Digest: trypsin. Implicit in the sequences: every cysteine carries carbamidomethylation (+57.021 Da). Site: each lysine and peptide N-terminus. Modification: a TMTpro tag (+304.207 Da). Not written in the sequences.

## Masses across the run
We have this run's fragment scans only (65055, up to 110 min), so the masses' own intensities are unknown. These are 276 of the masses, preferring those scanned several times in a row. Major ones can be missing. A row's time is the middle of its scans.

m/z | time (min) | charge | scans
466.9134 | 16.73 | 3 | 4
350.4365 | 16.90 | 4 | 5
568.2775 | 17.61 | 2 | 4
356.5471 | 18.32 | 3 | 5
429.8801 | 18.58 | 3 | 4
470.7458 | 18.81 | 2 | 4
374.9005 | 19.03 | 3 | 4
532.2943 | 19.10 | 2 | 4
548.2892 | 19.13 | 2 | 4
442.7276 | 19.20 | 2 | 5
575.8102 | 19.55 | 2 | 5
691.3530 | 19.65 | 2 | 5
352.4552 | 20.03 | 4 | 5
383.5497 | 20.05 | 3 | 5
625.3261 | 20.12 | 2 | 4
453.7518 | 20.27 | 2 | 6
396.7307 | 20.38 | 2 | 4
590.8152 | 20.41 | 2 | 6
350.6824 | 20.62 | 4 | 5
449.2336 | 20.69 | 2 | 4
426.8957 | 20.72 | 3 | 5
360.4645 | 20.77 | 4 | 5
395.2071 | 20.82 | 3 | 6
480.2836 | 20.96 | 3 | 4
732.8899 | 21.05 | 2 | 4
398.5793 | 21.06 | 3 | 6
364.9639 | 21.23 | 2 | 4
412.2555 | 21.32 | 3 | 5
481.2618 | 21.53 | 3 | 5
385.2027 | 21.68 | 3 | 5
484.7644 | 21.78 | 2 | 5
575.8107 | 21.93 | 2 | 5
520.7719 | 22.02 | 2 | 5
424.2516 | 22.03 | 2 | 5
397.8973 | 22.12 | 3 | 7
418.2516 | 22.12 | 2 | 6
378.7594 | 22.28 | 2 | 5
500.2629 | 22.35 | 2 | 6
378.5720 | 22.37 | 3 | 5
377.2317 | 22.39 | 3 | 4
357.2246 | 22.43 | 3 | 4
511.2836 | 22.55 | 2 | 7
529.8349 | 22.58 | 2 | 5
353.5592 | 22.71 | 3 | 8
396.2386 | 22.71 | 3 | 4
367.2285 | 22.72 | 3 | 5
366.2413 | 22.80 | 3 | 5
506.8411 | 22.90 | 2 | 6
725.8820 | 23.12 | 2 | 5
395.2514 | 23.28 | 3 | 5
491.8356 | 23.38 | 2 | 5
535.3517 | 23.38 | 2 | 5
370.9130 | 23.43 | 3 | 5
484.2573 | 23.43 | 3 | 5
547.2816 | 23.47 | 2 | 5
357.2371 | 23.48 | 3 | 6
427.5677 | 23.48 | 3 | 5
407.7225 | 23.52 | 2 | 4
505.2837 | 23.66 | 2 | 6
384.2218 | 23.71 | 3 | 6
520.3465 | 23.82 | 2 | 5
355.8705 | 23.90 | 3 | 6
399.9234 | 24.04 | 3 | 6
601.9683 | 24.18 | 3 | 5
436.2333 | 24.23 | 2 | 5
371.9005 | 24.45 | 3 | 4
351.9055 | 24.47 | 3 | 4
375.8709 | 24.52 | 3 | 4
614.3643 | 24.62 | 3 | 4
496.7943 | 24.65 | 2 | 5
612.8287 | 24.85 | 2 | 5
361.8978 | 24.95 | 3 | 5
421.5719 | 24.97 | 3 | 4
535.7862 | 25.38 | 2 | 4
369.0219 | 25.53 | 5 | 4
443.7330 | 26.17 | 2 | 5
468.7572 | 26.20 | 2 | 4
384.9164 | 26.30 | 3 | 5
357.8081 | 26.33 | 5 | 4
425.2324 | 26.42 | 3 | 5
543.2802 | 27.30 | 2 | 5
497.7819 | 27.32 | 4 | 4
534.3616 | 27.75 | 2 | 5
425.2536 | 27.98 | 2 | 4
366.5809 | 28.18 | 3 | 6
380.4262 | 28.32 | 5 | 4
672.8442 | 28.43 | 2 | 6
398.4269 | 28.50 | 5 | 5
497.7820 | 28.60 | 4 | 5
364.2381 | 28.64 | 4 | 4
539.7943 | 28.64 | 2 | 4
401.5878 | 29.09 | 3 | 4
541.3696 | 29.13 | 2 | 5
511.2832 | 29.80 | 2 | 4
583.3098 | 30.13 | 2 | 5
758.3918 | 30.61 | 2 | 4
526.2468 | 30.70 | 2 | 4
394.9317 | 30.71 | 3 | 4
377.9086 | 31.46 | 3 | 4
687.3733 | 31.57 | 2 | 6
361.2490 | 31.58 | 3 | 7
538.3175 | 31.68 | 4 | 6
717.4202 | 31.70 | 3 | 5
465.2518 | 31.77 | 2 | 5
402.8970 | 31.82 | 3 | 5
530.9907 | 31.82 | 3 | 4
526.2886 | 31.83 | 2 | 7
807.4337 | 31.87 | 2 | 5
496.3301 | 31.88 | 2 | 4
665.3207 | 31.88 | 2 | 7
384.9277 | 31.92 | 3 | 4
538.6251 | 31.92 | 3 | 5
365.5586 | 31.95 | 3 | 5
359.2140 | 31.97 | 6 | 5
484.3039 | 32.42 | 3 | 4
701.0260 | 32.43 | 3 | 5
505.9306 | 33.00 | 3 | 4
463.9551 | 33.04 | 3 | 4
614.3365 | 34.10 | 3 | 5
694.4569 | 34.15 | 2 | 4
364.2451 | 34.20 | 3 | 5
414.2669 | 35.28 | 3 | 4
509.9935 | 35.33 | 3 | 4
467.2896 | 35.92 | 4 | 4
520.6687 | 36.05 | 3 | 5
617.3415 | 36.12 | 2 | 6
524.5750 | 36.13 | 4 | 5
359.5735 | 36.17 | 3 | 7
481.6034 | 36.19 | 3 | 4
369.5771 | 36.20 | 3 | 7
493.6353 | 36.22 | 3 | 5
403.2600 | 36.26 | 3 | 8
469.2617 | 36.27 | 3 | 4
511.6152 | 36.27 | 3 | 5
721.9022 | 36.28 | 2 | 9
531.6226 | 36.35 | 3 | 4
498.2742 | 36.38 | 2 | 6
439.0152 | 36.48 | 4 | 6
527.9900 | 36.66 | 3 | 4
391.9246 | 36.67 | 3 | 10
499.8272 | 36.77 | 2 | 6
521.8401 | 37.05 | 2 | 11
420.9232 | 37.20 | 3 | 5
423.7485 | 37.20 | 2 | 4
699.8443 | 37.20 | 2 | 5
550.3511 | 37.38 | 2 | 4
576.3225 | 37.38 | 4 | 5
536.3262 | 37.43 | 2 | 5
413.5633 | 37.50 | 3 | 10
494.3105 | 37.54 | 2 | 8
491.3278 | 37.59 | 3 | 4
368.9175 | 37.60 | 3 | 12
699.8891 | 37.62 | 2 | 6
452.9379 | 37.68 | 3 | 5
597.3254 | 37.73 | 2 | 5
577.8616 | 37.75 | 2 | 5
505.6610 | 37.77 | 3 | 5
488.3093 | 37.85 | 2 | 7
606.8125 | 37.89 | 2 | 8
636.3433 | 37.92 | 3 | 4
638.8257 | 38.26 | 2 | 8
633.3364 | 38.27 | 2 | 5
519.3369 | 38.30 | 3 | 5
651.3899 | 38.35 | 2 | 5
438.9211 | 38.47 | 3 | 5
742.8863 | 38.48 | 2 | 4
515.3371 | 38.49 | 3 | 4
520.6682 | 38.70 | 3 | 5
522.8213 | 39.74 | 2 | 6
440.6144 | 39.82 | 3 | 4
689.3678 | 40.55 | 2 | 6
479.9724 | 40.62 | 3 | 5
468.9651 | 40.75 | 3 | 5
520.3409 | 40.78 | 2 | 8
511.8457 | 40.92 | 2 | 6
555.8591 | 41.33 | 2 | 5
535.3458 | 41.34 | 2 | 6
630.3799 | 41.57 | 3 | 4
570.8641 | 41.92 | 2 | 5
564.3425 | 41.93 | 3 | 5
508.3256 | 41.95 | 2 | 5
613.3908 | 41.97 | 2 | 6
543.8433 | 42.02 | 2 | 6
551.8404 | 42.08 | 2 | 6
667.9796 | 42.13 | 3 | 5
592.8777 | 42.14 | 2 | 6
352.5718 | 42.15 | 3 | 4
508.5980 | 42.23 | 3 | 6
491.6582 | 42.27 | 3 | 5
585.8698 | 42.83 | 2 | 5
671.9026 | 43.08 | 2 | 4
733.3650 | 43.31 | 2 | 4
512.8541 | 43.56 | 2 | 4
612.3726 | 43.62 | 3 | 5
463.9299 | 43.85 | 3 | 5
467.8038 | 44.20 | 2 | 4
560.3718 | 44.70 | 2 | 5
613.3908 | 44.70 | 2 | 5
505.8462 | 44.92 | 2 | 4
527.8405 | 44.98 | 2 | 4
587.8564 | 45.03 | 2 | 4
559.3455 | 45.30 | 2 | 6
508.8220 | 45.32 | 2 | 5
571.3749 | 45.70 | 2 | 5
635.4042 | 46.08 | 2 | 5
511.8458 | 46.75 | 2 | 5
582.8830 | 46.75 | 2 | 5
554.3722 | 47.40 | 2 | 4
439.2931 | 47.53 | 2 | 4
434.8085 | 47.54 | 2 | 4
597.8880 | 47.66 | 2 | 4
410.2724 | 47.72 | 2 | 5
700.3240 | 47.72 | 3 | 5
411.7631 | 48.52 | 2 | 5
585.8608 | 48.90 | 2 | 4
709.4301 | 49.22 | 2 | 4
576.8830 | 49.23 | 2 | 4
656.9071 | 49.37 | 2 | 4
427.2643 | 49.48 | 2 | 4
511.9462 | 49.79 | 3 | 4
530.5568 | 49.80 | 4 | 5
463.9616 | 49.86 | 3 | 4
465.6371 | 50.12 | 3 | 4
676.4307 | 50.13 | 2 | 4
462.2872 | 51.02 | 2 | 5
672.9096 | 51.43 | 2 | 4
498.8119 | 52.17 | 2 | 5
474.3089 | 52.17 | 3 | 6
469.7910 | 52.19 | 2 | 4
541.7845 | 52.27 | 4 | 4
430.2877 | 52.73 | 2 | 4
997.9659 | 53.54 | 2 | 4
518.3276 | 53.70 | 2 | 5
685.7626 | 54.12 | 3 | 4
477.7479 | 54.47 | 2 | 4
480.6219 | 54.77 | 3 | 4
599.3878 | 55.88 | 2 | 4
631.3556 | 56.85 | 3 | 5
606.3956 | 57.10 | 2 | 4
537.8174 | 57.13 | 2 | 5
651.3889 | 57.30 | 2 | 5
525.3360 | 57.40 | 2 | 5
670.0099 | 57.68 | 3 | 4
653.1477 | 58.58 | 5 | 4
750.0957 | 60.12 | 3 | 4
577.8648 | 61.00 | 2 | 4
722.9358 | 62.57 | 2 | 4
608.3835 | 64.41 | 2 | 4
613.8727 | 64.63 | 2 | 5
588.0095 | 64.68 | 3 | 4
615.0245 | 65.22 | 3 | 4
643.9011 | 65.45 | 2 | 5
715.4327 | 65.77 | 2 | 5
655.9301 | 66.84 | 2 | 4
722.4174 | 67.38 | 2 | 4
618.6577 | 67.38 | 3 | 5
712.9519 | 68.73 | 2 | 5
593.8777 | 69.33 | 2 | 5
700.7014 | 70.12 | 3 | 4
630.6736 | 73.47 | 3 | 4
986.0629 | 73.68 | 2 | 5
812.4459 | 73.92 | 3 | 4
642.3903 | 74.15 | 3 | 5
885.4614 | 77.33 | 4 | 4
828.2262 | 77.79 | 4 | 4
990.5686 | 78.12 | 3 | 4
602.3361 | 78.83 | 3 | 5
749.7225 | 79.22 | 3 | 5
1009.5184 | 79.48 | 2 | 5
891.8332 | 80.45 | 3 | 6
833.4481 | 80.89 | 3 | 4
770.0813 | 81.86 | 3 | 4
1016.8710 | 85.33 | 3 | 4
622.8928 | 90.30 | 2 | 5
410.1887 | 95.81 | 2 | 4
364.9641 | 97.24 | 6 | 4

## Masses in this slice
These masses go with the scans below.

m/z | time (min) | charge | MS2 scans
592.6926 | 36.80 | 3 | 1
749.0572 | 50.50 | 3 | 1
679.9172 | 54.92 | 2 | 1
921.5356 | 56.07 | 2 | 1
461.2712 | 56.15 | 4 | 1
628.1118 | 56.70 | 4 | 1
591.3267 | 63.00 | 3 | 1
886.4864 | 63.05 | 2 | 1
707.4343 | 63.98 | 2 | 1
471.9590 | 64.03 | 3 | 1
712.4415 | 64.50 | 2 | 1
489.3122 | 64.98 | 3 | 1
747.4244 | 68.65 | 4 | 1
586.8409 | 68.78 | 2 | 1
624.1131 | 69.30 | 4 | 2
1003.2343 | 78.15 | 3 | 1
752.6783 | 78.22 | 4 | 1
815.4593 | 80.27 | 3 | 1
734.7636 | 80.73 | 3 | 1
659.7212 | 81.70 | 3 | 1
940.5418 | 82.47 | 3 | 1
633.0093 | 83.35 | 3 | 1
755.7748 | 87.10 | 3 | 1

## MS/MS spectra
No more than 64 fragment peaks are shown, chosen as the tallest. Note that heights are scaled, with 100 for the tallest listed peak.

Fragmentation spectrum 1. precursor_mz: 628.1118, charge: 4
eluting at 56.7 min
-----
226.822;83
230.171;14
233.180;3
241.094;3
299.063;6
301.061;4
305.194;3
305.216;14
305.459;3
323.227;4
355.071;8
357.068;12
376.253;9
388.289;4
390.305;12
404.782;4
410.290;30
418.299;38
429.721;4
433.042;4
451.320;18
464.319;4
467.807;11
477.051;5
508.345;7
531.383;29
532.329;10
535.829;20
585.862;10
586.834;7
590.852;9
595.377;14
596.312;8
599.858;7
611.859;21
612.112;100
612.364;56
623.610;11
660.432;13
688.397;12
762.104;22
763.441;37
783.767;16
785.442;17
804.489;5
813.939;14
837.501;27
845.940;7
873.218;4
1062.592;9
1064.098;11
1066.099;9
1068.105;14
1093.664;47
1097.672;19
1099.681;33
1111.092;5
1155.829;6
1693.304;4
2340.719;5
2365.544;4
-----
Proposed sequence: AKFDQM[Oxidation]TEDLVKR - very likely
Fragment ions: {"305.216": "intact tag", "376.253": "b1", "404.782": "b2(2+)", "410.290": "y4(2+)", "467.807": "y5(2+)", "532.329": "y6(2+)", "535.829": "b4(2+)", "590.852": "b5-18(2+)", "599.858": "b5(2+)", "612.112": "p-64(4+)", "612.364": "p-64(4+)+i", "623.610": "p-18(4+)", "845.940": "b9(2+)"}

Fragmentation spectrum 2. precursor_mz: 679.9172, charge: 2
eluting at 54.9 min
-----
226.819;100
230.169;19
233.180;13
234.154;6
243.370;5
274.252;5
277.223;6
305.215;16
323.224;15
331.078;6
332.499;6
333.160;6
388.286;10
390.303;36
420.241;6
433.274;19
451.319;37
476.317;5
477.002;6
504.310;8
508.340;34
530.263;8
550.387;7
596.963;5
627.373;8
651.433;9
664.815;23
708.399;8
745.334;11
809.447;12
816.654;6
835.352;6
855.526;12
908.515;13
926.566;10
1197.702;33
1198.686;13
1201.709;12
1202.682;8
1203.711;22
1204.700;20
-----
Proposed sequence: QAGFTVK - near certain
Fragment ions: {"305.215": "intact tag", "433.274": "b1", "451.319": "y1", "476.317": "a2", "504.310": "b2", "550.387": "y2", "651.433": "y3", "708.399": "b4", "809.447": "b5", "855.526": "y5", "908.515": "b6", "926.566": "y6"}

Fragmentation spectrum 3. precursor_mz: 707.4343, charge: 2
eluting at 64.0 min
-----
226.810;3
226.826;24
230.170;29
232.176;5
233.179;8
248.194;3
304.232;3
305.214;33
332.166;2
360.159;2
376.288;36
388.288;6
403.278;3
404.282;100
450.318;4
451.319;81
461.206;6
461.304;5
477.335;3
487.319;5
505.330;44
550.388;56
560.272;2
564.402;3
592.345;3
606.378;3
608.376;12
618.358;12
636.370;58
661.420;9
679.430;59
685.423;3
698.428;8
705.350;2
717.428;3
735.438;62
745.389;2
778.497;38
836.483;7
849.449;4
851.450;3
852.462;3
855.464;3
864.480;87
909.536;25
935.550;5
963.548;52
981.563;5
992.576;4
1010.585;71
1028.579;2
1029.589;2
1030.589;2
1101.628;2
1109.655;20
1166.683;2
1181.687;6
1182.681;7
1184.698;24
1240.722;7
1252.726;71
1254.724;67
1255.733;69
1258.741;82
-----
Proposed sequence: VTMVEVK - near certain
Fragment ions: {"305.214": "intact tag", "332.166": "int. TMV", "360.159": "int. MVE", "376.288": "a1", "404.282": "b1", "451.319": "y1", "461.206": "int. TMVE", "477.335": "a2", "487.319": "b2-18", "505.330": "b2", "550.388": "y2", "608.376": "a3", "618.358": "b3-18", "636.370": "b3", "661.420": "y3-18", "679.430": "y3", "698.428": "p-18(2+)", "717.428": "b4-18", "735.438": "b4", "778.497": "y4", "836.483": "a5", "864.480": "b5", "909.536": "y5", "935.550": "a6", "963.548": "b6", "992.576": "y6-18", "1010.585": "y6"}

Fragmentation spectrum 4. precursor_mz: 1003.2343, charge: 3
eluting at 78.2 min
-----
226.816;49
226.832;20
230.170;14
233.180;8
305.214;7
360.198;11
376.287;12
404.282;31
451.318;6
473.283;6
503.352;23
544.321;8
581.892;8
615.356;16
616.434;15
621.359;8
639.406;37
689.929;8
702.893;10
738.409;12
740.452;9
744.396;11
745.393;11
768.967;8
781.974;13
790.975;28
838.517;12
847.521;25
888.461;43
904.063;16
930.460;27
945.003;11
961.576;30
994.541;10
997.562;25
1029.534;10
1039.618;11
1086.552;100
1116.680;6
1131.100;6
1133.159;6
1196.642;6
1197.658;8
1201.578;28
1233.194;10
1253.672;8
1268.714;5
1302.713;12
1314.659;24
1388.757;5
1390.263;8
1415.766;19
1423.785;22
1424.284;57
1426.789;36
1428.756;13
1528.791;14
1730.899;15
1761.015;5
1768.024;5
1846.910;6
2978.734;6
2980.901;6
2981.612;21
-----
Proposed sequence: VVINKDTTTIIDGVGEEAAIQGR - near certain
Fragment ions: {"305.214": "intact tag", "360.198": "y3", "376.287": "a1", "404.282": "b1", "473.283": "y4", "503.352": "b2", "544.321": "y5", "581.892": "b5(2+)", "615.356": "y6", "616.434": "b3", "639.406": "b6(2+)", "689.929": "b7(2+)", "740.452": "b8(2+)", "744.396": "y7", "781.974": "b9-18(2+)", "790.975": "b9(2+)", "838.517": "b10-18(2+)", "847.521": "b10(2+)", "904.063": "b11(2+)", "930.460": "y9", "961.576": "b12(2+)", "997.562": "p-17(3+)", "1029.534": "y10", "1039.618": "b14(2+)", "1086.552": "y11", "1131.100": "y19-17(2+)", "1196.642": "y20(2+)", "1201.578": "y12", "1302.713": "y22(2+)", "1314.659": "y13", "1528.791": "y15", "1730.899": "y17"}

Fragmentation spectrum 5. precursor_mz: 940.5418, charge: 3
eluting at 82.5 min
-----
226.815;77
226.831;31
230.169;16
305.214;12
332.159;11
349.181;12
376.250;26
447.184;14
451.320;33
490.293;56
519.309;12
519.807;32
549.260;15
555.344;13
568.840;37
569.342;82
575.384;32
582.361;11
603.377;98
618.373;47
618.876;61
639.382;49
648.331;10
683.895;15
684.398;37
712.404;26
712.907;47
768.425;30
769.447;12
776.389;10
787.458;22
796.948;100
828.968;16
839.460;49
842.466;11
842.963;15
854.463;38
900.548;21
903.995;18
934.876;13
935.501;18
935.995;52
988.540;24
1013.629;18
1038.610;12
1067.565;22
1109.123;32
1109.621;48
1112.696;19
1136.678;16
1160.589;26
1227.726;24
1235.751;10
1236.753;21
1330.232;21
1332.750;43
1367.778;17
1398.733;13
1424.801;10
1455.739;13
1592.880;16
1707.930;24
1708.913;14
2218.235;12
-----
Proposed sequence: ANIPSILVN[Deamidated]KGDVIQVAESSR - near certain
Fragment ions: {"305.214": "intact tag", "332.159": "y3-17", "349.181": "y3", "376.250": "b1", "490.293": "b2", "549.260": "y5", "575.384": "a3", "603.377": "b3", "648.331": "y6", "769.447": "b5-18", "776.389": "y7", "787.458": "b5", "796.948": "y12(2+)", "854.463": "y13(2+)", "900.548": "b6", "903.995": "y14(2+)", "988.540": "y9", "1013.629": "b7", "1109.123": "y18(2+)", "1109.621": "y18(2+)+i", "1112.696": "b8", "1160.589": "y11", "1227.726": "b9", "1592.880": "y12", "1707.930": "y13"}

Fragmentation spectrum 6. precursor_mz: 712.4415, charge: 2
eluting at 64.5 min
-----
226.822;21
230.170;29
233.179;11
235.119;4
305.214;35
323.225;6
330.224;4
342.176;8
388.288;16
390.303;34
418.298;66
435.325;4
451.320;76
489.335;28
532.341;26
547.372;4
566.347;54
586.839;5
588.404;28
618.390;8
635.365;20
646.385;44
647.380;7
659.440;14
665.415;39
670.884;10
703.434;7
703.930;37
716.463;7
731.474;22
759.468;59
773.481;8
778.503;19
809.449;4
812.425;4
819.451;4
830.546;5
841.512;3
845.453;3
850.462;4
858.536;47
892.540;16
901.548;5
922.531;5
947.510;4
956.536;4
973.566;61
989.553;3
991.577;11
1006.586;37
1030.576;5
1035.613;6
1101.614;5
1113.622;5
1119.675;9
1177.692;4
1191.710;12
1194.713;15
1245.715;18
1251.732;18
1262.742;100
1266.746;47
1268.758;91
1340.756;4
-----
Proposed sequence: LNNLVDK - near certain
Fragment ions: {"305.214": "intact tag", "342.176": "int. NNL", "390.303": "a1", "418.298": "b1", "451.320": "y1", "532.341": "b2", "566.347": "y2", "618.390": "a3", "646.385": "b3", "665.415": "y3", "703.434": "p-18(2+)", "703.930": "p-17(2+)", "731.474": "a4", "759.468": "b4", "778.503": "y4", "830.546": "a5", "841.512": "b5-17", "858.536": "b5", "892.540": "y5", "956.536": "b6-17", "973.566": "b6", "989.553": "y6-17", "1006.586": "y6"}

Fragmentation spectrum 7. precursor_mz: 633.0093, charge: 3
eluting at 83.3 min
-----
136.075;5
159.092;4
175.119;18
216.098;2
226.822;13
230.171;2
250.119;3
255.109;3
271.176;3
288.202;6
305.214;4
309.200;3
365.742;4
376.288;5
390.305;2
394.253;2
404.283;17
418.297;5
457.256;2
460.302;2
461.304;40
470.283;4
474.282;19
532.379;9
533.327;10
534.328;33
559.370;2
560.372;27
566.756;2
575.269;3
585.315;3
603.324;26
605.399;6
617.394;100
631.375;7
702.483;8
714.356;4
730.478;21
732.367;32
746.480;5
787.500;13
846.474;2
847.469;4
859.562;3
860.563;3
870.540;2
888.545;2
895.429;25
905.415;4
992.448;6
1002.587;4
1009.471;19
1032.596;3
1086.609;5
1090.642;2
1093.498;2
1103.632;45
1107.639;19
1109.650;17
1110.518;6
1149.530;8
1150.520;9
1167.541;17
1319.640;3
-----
Proposed sequence: VGVGLGTNYEEWLR - near certain
Fragment ions: {"136.075": "Imm-Y", "159.092": "Imm-W", "175.119": "y1", "216.098": "int. TN", "271.176": "y2-17", "288.202": "y2", "305.214": "intact tag", "376.288": "a1", "404.283": "b1", "457.256": "y3-17", "461.304": "b2", "474.282": "y3", "532.379": "a3", "560.372": "b3", "575.269": "y9-18(2+)", "585.315": "y4-18", "603.324": "y4", "617.394": "b4", "702.483": "a5", "714.356": "y5-18", "730.478": "b5", "732.367": "y5", "787.500": "b6", "870.540": "b7-18", "888.545": "b7", "895.429": "y6", "992.448": "y7-17", "1002.587": "b8", "1009.471": "y7", "1093.498": "y8-17", "1110.518": "y8", "1149.530": "y9-18", "1150.520": "y9-17", "1167.541": "y9", "1319.640": "y11-18"}

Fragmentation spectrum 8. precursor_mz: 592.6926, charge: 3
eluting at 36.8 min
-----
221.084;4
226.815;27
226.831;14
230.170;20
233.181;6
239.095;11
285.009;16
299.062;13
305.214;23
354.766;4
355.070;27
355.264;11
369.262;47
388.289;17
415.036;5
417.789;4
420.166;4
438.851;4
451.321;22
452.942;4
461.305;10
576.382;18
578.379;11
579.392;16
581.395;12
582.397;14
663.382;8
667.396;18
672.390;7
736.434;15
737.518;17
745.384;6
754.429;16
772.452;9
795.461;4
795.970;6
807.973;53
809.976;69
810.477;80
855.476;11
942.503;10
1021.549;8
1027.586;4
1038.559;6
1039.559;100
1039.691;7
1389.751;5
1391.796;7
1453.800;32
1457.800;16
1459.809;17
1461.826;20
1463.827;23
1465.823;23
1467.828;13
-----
Proposed sequence: KPSTSSEK - near certain
Fragment ions: {"305.214": "intact tag", "369.262": "b1(2+)", "417.789": "b2(2+)", "451.321": "y1", "461.305": "b3(2+)", "663.382": "b7(2+)", "667.396": "y3", "737.518": "b1", "754.429": "y4", "855.476": "y5", "942.503": "y6", "1021.549": "y7-18", "1039.559": "y7"}

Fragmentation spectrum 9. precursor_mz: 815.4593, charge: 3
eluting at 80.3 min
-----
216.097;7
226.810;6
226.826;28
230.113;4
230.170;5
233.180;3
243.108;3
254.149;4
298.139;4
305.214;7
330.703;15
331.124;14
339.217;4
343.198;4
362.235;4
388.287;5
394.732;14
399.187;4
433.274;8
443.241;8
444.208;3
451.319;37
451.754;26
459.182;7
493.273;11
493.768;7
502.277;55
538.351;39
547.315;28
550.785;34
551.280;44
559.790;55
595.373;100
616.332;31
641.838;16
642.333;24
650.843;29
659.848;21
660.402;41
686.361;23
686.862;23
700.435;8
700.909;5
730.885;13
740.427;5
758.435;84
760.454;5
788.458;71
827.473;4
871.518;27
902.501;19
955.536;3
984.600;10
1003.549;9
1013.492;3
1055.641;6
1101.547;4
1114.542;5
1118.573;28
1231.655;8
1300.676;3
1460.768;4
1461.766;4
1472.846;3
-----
Proposed sequence: GANLQNTDLSAALLYGSK - near certain
Fragment ions: {"216.097": "int. NT", "230.113": "int. SAA", "243.108": "int. QN", "305.214": "intact tag", "331.124": "int. NTD", "343.198": "int. LSAA", "362.235": "b1", "433.274": "b2", "444.208": "int. NTDL", "451.319": "y1", "459.182": "int. QNTD", "538.351": "y2", "547.315": "b3", "595.373": "y3", "660.402": "b4", "740.427": "y4-18", "758.435": "y4", "788.458": "b5", "871.518": "y5", "902.501": "b6", "984.600": "y6", "1003.549": "b7", "1055.641": "y7", "1101.547": "b8-17", "1118.573": "b8", "1231.655": "b9", "1300.676": "b10-18", "1460.768": "b12", "1461.766": "b12+i"}

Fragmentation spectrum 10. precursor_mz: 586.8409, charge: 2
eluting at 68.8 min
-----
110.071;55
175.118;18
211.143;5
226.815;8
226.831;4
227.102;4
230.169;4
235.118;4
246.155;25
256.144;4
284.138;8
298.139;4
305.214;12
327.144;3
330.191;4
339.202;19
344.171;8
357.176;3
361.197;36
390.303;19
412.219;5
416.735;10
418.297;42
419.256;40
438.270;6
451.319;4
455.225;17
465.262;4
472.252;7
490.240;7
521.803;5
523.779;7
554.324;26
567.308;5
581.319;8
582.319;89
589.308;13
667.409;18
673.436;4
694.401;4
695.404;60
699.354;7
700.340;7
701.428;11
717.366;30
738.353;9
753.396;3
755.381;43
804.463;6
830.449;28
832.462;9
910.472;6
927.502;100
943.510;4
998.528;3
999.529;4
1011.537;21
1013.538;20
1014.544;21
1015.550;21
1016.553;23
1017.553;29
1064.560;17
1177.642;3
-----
Proposed sequence: IPWPEAR - very likely
Fragment ions: {"175.118": "y1", "246.155": "y2", "305.214": "intact tag", "390.303": "a1", "418.297": "b1", "455.225": "y4-17", "472.252": "y4", "673.436": "a3", "701.428": "b3", "738.353": "y6-17", "755.381": "y6"}
Looks chimeric with: NYIHPLQVEWR, charge 3, m/z 586.99; its peaks: y2 361.197, y3 490.240, b2 582.319, y4 589.308, b3 695.404, y5 717.366, y6 830.449, b4 832.462, y7 927.502, y8 1064.560, y9 1177.642

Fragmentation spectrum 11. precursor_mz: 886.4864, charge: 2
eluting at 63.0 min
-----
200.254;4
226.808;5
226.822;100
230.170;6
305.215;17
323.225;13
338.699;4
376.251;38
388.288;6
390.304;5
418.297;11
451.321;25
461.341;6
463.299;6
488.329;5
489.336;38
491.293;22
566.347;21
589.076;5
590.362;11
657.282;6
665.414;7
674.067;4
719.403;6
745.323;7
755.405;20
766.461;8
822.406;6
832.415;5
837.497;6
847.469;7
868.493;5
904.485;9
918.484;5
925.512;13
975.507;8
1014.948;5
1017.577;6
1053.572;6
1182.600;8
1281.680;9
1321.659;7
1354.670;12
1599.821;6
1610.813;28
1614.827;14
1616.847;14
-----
Proposed sequence: WVEQGIGCSK - near certain
Fragment ions: {"305.215": "intact tag", "451.321": "y1", "463.299": "a1", "491.293": "b1", "590.362": "b2", "719.403": "b3", "755.405": "y4", "847.469": "b4", "868.493": "y5", "904.485": "b5", "925.512": "y6", "1017.577": "b6", "1053.572": "y7", "1182.600": "y8", "1281.680": "y9", "1321.659": "b9"}

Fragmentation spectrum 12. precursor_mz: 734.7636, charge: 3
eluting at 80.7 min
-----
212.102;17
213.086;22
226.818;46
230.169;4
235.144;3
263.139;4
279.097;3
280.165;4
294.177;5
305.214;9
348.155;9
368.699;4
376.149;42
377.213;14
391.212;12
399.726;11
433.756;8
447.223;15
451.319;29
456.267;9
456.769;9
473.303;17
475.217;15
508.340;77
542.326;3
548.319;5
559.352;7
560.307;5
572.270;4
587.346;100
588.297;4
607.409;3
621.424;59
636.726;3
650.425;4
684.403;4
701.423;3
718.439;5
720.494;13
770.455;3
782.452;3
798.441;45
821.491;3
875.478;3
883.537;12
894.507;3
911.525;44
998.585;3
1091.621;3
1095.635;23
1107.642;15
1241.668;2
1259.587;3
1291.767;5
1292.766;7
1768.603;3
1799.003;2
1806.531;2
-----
Proposed sequence: PANPNIPVPDYVLGK - near certain
Fragment ions: {"212.102": "int. NP", "213.086": "int. PD", "235.144": "int. YV-28", "263.139": "int. YV", "279.097": "int. DY", "305.214": "intact tag", "376.149": "int. PDY", "451.319": "y1", "473.303": "b2", "475.217": "int. VPDY", "508.340": "y2", "548.319": "y7(2+)", "559.352": "a3", "572.270": "int. PVPDY", "587.346": "b3", "621.424": "y3", "684.403": "b4", "720.494": "y4", "798.441": "b5", "883.537": "a6", "894.507": "b6-17", "911.525": "b6", "998.585": "y6", "1095.635": "y7", "1107.642": "b8", "1291.767": "y9", "1292.766": "y9+i"}

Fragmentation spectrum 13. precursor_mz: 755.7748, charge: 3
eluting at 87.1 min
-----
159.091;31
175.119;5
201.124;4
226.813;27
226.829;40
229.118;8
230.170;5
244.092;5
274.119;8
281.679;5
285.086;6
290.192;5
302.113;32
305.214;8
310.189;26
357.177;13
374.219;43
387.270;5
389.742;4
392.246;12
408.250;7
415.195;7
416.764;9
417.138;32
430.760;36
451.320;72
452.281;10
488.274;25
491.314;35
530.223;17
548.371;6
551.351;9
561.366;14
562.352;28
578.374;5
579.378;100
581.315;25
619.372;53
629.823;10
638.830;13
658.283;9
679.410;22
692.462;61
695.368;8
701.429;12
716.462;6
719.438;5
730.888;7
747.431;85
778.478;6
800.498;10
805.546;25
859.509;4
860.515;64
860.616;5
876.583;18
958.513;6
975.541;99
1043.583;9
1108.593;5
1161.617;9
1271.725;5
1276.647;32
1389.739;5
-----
Proposed sequence: SVQQIDWDLALIQK - near certain
Fragment ions: {"159.091": "Imm-W", "201.124": "int. ID-28", "229.118": "int. ID", "274.119": "int. DW-28", "281.679": "y2-17(2+)", "290.192": "y2(2+)", "302.113": "int. DW", "305.214": "intact tag", "357.177": "int. QID", "392.246": "b1", "415.195": "int. IDW", "417.138": "int. DWD", "451.320": "y1", "491.314": "b2", "530.223": "int. IDWD", "561.366": "y2-18", "562.352": "y2-17", "579.378": "y2", "619.372": "b3", "692.462": "y3", "719.438": "a4", "747.431": "b4", "805.546": "y4", "860.515": "b5", "876.583": "y5", "958.513": "b6-17", "975.541": "b6", "1161.617": "b7", "1276.647": "b8", "1389.739": "b9"}

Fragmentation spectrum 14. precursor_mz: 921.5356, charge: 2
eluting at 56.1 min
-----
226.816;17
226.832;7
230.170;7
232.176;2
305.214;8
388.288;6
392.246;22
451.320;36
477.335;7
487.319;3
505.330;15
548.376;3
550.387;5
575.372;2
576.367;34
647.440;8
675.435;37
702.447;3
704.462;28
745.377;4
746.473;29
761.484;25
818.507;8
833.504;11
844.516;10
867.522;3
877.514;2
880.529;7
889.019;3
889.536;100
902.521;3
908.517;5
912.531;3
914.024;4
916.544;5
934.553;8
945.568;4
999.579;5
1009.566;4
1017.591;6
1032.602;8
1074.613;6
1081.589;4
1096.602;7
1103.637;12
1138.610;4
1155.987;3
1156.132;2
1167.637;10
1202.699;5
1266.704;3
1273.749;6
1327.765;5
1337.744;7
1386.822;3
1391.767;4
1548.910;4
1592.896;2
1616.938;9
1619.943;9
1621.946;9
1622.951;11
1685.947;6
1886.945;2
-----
Proposed sequence: SIAVASTM[Oxidation]GPGVK - near certain
Fragment ions: {"305.214": "intact tag", "392.246": "b1", "451.320": "y1", "477.335": "a2", "487.319": "b2-18", "505.330": "b2", "548.376": "a3", "550.387": "y2", "576.367": "b3", "647.440": "a4", "675.435": "b4", "704.462": "y4", "746.473": "b5", "761.484": "y5", "833.504": "b6", "844.516": "y6-64", "889.536": "p-64(2+)", "908.517": "y6", "912.531": "p-18(2+)", "916.544": "b7-18", "934.553": "b7", "945.568": "y7-64", "1009.566": "y7", "1017.591": "b8-64", "1032.602": "y8-64", "1074.613": "b9-64", "1081.589": "b8", "1096.602": "y8", "1103.637": "y9-64", "1138.610": "b9", "1167.637": "y9", "1202.699": "y10-64", "1266.704": "y10", "1273.749": "y11-64", "1337.744": "y11", "1386.822": "y12-64"}

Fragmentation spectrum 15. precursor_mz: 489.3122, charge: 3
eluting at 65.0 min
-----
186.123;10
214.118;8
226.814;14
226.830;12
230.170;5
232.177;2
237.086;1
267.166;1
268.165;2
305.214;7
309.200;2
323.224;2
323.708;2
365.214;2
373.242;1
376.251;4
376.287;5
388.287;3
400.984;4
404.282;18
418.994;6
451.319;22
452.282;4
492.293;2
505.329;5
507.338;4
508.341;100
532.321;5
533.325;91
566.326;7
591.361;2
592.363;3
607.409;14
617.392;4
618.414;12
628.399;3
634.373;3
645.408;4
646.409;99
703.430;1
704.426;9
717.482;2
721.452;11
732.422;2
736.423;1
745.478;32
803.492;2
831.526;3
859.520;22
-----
Proposed sequence: VEIVNVGK - likely / VELVNVGK - long shot
I/L variants: identical fragment masses.
Fragment ions for the leading candidate: {"186.123": "int. VN-28", "214.118": "int. VN", "305.214": "intact tag", "376.287": "a1", "404.282": "b1", "451.319": "y1", "505.329": "a2", "508.341": "y2", "533.325": "b2", "607.409": "y3", "618.414": "a3", "628.399": "b3-18", "646.409": "b3", "704.426": "y4-17", "717.482": "a4", "721.452": "y4", "745.478": "b4", "803.492": "y5-17", "831.526": "a5", "859.520": "b5"}

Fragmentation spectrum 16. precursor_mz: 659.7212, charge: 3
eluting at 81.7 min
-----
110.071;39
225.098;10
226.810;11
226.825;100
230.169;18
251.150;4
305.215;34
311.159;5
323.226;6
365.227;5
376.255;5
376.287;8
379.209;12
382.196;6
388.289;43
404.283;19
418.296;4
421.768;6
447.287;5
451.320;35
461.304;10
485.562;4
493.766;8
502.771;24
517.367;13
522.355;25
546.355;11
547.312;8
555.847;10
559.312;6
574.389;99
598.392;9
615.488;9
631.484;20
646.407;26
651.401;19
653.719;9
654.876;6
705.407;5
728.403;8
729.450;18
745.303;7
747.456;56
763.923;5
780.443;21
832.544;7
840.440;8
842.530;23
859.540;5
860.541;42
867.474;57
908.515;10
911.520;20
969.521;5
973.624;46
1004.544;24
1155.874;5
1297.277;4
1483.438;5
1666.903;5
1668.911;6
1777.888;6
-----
Proposed sequence: VLETILHSEQ[Deamidated]AK - near certain
Fragment ions: {"110.071": "Imm-H", "225.098": "int. HS", "251.150": "int. LH", "305.215": "intact tag", "376.287": "a1", "404.283": "b1", "451.320": "y1", "493.766": "y6-18(2+)", "502.771": "y6(2+)", "517.367": "b2", "522.355": "y2", "555.847": "b7(2+)", "559.312": "y7(2+)", "646.407": "b3", "651.401": "y3", "653.719": "p-18(3+)", "654.876": "b9-18(2+)", "728.403": "b10(2+)", "729.450": "b4-18", "747.456": "b4", "763.923": "b11(2+)", "780.443": "y4", "832.544": "a5", "842.530": "b5-18", "860.541": "b5", "867.474": "y5", "973.624": "b6"}

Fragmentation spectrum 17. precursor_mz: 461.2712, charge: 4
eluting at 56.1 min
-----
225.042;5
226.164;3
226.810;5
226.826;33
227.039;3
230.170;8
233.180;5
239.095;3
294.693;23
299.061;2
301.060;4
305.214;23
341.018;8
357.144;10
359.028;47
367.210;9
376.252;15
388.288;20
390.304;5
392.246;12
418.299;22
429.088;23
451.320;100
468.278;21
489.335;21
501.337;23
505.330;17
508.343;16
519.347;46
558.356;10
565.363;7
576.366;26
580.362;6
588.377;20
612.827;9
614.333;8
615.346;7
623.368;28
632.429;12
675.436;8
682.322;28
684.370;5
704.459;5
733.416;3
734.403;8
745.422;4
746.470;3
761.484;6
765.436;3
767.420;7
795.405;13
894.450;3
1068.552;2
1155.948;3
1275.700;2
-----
Same neutral mass as scan 14, in a different charge state and at about the same time. Recurring here: that scan's b1, b2, b3, b4, b5, y1, y4 and y5.
Proposed sequence: SIAVASTM[Oxidation]GPGVK - near certain
Fragment ions: {"226.164": "y1(2+)", "305.214": "intact tag", "392.246": "b1", "451.320": "y1", "505.330": "b2", "558.356": "b3-18", "576.366": "b3", "675.436": "b4", "704.459": "y4", "746.470": "b5", "761.484": "y5"}

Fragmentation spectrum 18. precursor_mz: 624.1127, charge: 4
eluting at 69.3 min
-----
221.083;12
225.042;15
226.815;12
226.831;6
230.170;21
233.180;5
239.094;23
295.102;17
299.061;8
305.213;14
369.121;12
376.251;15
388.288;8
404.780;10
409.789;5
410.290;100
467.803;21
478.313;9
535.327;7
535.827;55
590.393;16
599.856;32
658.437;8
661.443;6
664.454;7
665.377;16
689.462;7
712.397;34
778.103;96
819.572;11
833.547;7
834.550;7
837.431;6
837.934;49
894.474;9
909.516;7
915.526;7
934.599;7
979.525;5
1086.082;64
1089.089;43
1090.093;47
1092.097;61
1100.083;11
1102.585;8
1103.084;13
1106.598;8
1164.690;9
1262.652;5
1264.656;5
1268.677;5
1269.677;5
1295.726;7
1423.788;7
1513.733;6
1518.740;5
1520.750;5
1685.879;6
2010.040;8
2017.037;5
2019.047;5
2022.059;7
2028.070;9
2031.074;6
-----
Compared with scan 1, the neutral mass is about 16.00 Da lighter. Recurring here: that scan's b1, b2(2+), b4(2+), b5(2+), y4(2+) and y5(2+). Shifted by that mass, divided by the ion's charge: scan 1's b9(2+) to 837.934.
Proposed sequence: AKFDQMTEDLVKR - near certain
Fragment ions: {"305.213": "intact tag", "376.251": "b1", "404.780": "b2(2+)", "410.290": "y4(2+)", "467.803": "y5(2+)", "478.313": "b3(2+)", "535.827": "b4(2+)", "590.393": "y2-17", "599.856": "b5(2+)", "665.377": "b6(2+)", "689.462": "y3-17", "712.397": "y9(2+)", "819.572": "y4", "837.934": "b9(2+)", "894.474": "b10(2+)", "934.599": "y5", "1164.690": "y7", "1295.726": "y8", "1423.788": "y9", "1685.879": "y11"}

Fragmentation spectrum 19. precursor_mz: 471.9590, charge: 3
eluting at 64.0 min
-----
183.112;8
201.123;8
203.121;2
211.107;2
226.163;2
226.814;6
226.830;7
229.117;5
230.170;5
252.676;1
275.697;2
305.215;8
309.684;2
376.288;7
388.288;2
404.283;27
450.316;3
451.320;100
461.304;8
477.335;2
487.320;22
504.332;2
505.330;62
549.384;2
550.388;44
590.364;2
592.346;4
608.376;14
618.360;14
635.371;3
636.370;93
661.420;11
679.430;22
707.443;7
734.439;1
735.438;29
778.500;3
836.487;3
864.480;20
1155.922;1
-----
Same neutral mass as scan 3, at another charge and at about the same time. The peaks in common include scan 3's b2, b3, b4, b5, y1, y2, y3 and y4.
Proposed sequence: VTMVEVK - near certain
Fragment ions: {"201.123": "int. VE-28", "211.107": "int. VE-18", "226.163": "y1(2+)", "229.117": "int. VE", "275.697": "y2(2+)", "305.215": "intact tag", "376.288": "a1", "404.283": "b1", "451.320": "y1", "477.335": "a2", "487.320": "b2-18", "505.330": "b2", "550.388": "y2", "608.376": "a3", "618.360": "b3-18", "636.370": "b3", "661.420": "y3-18", "679.430": "y3", "707.443": "a4", "735.438": "b4", "778.500": "y4", "836.487": "a5", "864.480": "b5"}

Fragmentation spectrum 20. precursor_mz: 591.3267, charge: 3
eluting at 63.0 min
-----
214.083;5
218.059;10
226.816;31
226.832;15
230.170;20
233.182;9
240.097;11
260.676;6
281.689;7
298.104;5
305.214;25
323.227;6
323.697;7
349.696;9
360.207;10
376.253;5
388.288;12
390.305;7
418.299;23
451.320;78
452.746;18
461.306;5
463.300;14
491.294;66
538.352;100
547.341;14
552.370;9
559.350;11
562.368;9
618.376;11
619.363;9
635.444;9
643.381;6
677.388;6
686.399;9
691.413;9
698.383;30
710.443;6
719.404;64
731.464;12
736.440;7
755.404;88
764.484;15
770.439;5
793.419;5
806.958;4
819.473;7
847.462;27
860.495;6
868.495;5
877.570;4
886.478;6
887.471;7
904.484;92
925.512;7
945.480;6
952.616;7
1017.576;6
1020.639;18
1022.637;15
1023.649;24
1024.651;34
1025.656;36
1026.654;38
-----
The same neutral mass as scan 11, at another charge and at about the same time. The peaks in common include that scan's b3, b4, b5, b6, y1, y4, y5 and y6.
Proposed sequence: WVEQGIGCSK - near certain
Fragment ions: {"218.059": "int. GC", "260.676": "y2-18(2+)", "305.214": "intact tag", "349.696": "y3(2+)", "451.320": "y1", "463.300": "a1", "491.294": "b1", "538.352": "y2", "562.368": "a2", "691.413": "a3", "698.383": "y3", "719.404": "b3", "755.404": "y4", "819.473": "a4", "847.462": "b4", "868.495": "y5", "886.478": "b5-18", "904.484": "b5", "925.512": "y6", "1017.576": "b6"}

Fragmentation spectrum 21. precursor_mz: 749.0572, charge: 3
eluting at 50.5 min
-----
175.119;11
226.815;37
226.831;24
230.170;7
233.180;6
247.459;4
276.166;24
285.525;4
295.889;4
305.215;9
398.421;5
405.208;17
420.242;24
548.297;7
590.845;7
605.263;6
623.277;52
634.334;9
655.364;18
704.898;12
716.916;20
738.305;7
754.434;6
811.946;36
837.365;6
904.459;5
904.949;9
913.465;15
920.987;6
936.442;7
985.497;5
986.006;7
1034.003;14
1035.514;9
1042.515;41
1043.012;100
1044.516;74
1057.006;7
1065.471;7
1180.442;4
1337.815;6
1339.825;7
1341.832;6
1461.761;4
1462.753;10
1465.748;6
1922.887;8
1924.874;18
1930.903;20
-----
Proposed sequence: DQAEKEVVDW[Dioxidation]ETR - very likely
Fragment ions: {"175.119": "y1", "276.166": "y2", "305.215": "intact tag", "405.208": "y3", "420.242": "b1", "548.297": "b2", "590.845": "b5(2+)", "605.263": "y4-18", "623.277": "y4", "655.364": "b6(2+)", "704.898": "b7(2+)", "738.305": "y5", "754.434": "b8(2+)", "811.946": "b9(2+)", "837.365": "y6", "904.459": "y12-18(2+)", "904.949": "y12-17(2+)", "913.465": "y12(2+)", "920.987": "b10(2+)", "936.442": "y7", "985.497": "b11(2+)", "986.006": "b11(2+)+i"}

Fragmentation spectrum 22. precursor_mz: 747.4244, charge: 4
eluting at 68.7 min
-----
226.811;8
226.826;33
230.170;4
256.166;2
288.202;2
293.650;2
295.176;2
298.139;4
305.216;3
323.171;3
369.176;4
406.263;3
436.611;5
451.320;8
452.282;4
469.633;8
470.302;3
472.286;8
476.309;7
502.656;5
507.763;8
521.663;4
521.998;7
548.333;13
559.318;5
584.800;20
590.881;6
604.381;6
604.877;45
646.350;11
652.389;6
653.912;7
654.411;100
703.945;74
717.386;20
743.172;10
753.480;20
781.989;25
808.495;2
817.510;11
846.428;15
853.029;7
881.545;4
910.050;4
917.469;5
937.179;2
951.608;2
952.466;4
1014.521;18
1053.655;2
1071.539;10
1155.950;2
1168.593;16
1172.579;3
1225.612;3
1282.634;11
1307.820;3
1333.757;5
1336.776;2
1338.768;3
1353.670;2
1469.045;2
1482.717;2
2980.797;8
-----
Proposed sequence: KVDSGLVVVGAAGGPGPAEASSPLSR - near certain
Fragment ions: {"256.166": "int. VVG", "298.139": "int. PAE", "305.216": "intact tag", "323.171": "int. PGPA", "369.176": "int. PAEA", "472.286": "y4", "476.309": "b3(2+)", "507.763": "y10(2+)", "548.333": "b5(2+)", "559.318": "y5", "584.800": "y12(2+)", "604.877": "b6(2+)", "646.350": "y6", "654.411": "b7(2+)", "703.945": "b8(2+)", "717.386": "y7", "743.172": "p-17(4+)", "753.480": "b9(2+)", "781.989": "b10(2+)", "817.510": "b11(2+)", "846.428": "y8", "853.029": "b12(2+)", "881.545": "b13(2+)", "910.050": "b14(2+)", "917.469": "y9", "951.608": "b3", "1014.521": "y10", "1071.539": "y11", "1168.593": "y12", "1225.612": "y13", "1282.634": "y14", "1307.820": "b7", "1353.670": "y15"}

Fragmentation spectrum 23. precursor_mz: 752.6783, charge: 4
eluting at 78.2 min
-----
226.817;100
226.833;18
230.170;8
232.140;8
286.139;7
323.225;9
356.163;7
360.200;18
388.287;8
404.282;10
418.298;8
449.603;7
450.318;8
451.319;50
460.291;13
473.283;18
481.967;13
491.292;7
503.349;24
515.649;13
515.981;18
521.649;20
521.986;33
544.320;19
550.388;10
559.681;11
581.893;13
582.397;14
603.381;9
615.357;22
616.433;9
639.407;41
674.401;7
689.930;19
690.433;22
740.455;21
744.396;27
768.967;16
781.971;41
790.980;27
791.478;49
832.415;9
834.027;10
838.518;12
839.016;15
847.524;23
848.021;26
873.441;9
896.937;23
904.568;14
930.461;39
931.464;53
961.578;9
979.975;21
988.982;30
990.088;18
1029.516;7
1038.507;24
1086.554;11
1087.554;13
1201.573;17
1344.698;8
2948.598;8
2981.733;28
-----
Same neutral mass as scan 4, at another charge and at about the same time. Shared peaks include scan 4's y3, y4, y5, y6, y7, y9, y11 and y12.
Proposed sequence: VVINKDTTTIIDGVGEEAAIQGR - near certain
Fragment ions: {"232.140": "y2", "286.139": "int. IDG", "360.200": "y3", "404.282": "b1", "473.283": "y4", "503.349": "b2", "544.320": "y5", "581.893": "b5(2+)", "582.397": "b5(2+)+i", "615.357": "y6", "616.433": "b3", "639.407": "b6(2+)", "689.930": "b7(2+)", "690.433": "b7(2+)+i", "740.455": "b8(2+)", "744.396": "y7", "781.971": "b9-18(2+)", "790.980": "b9(2+)", "791.478": "b9(2+)+i", "838.518": "b10-18(2+)", "839.016": "b10-17(2+)", "847.524": "b10(2+)", "848.021": "b10(2+)+i", "873.441": "y8", "930.461": "y9", "961.578": "b12(2+)", "990.088": "b13(2+)", "1086.554": "y11", "1087.554": "y11+i", "1201.573": "y12"}

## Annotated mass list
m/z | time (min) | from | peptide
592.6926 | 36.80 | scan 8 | KPSTSSEK
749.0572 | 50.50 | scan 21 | DQAEKEVVDW[Dioxidation]ETR
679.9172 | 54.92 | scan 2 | QAGFTVK
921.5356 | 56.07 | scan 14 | SIAVASTM[Oxidation]GPGVK
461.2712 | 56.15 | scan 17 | SIAVASTM[Oxidation]GPGVK
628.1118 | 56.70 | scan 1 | AKFDQM[Oxidation]TEDLVKR
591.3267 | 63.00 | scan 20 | WVEQGIGCSK
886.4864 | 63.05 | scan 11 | WVEQGIGCSK
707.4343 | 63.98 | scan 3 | VTMVEVK
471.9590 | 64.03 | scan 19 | VTMVEVK
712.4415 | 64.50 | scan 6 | LNNLVDK
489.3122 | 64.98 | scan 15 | VEIVNVGK (I or L uncertain)
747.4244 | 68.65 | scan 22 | KVDSGLVVVGAAGGPGPAEASSPLSR
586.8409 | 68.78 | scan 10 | IPWPEAR
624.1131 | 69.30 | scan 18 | AKFDQMTEDLVKR
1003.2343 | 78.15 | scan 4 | VVINKDTTTIIDGVGEEAAIQGR
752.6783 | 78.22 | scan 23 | VVINKDTTTIIDGVGEEAAIQGR
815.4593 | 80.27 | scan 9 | GANLQNTDLSAALLYGSK
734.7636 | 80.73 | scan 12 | PANPNIPVPDYVLGK
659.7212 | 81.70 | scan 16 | VLETILHSEQ[Deamidated]AK
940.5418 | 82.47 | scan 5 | ANIPSILVN[Deamidated]KGDVIQVAESSR
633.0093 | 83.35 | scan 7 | VGVGLGTNYEEWLR
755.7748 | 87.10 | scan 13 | SVQQIDWDLALIQK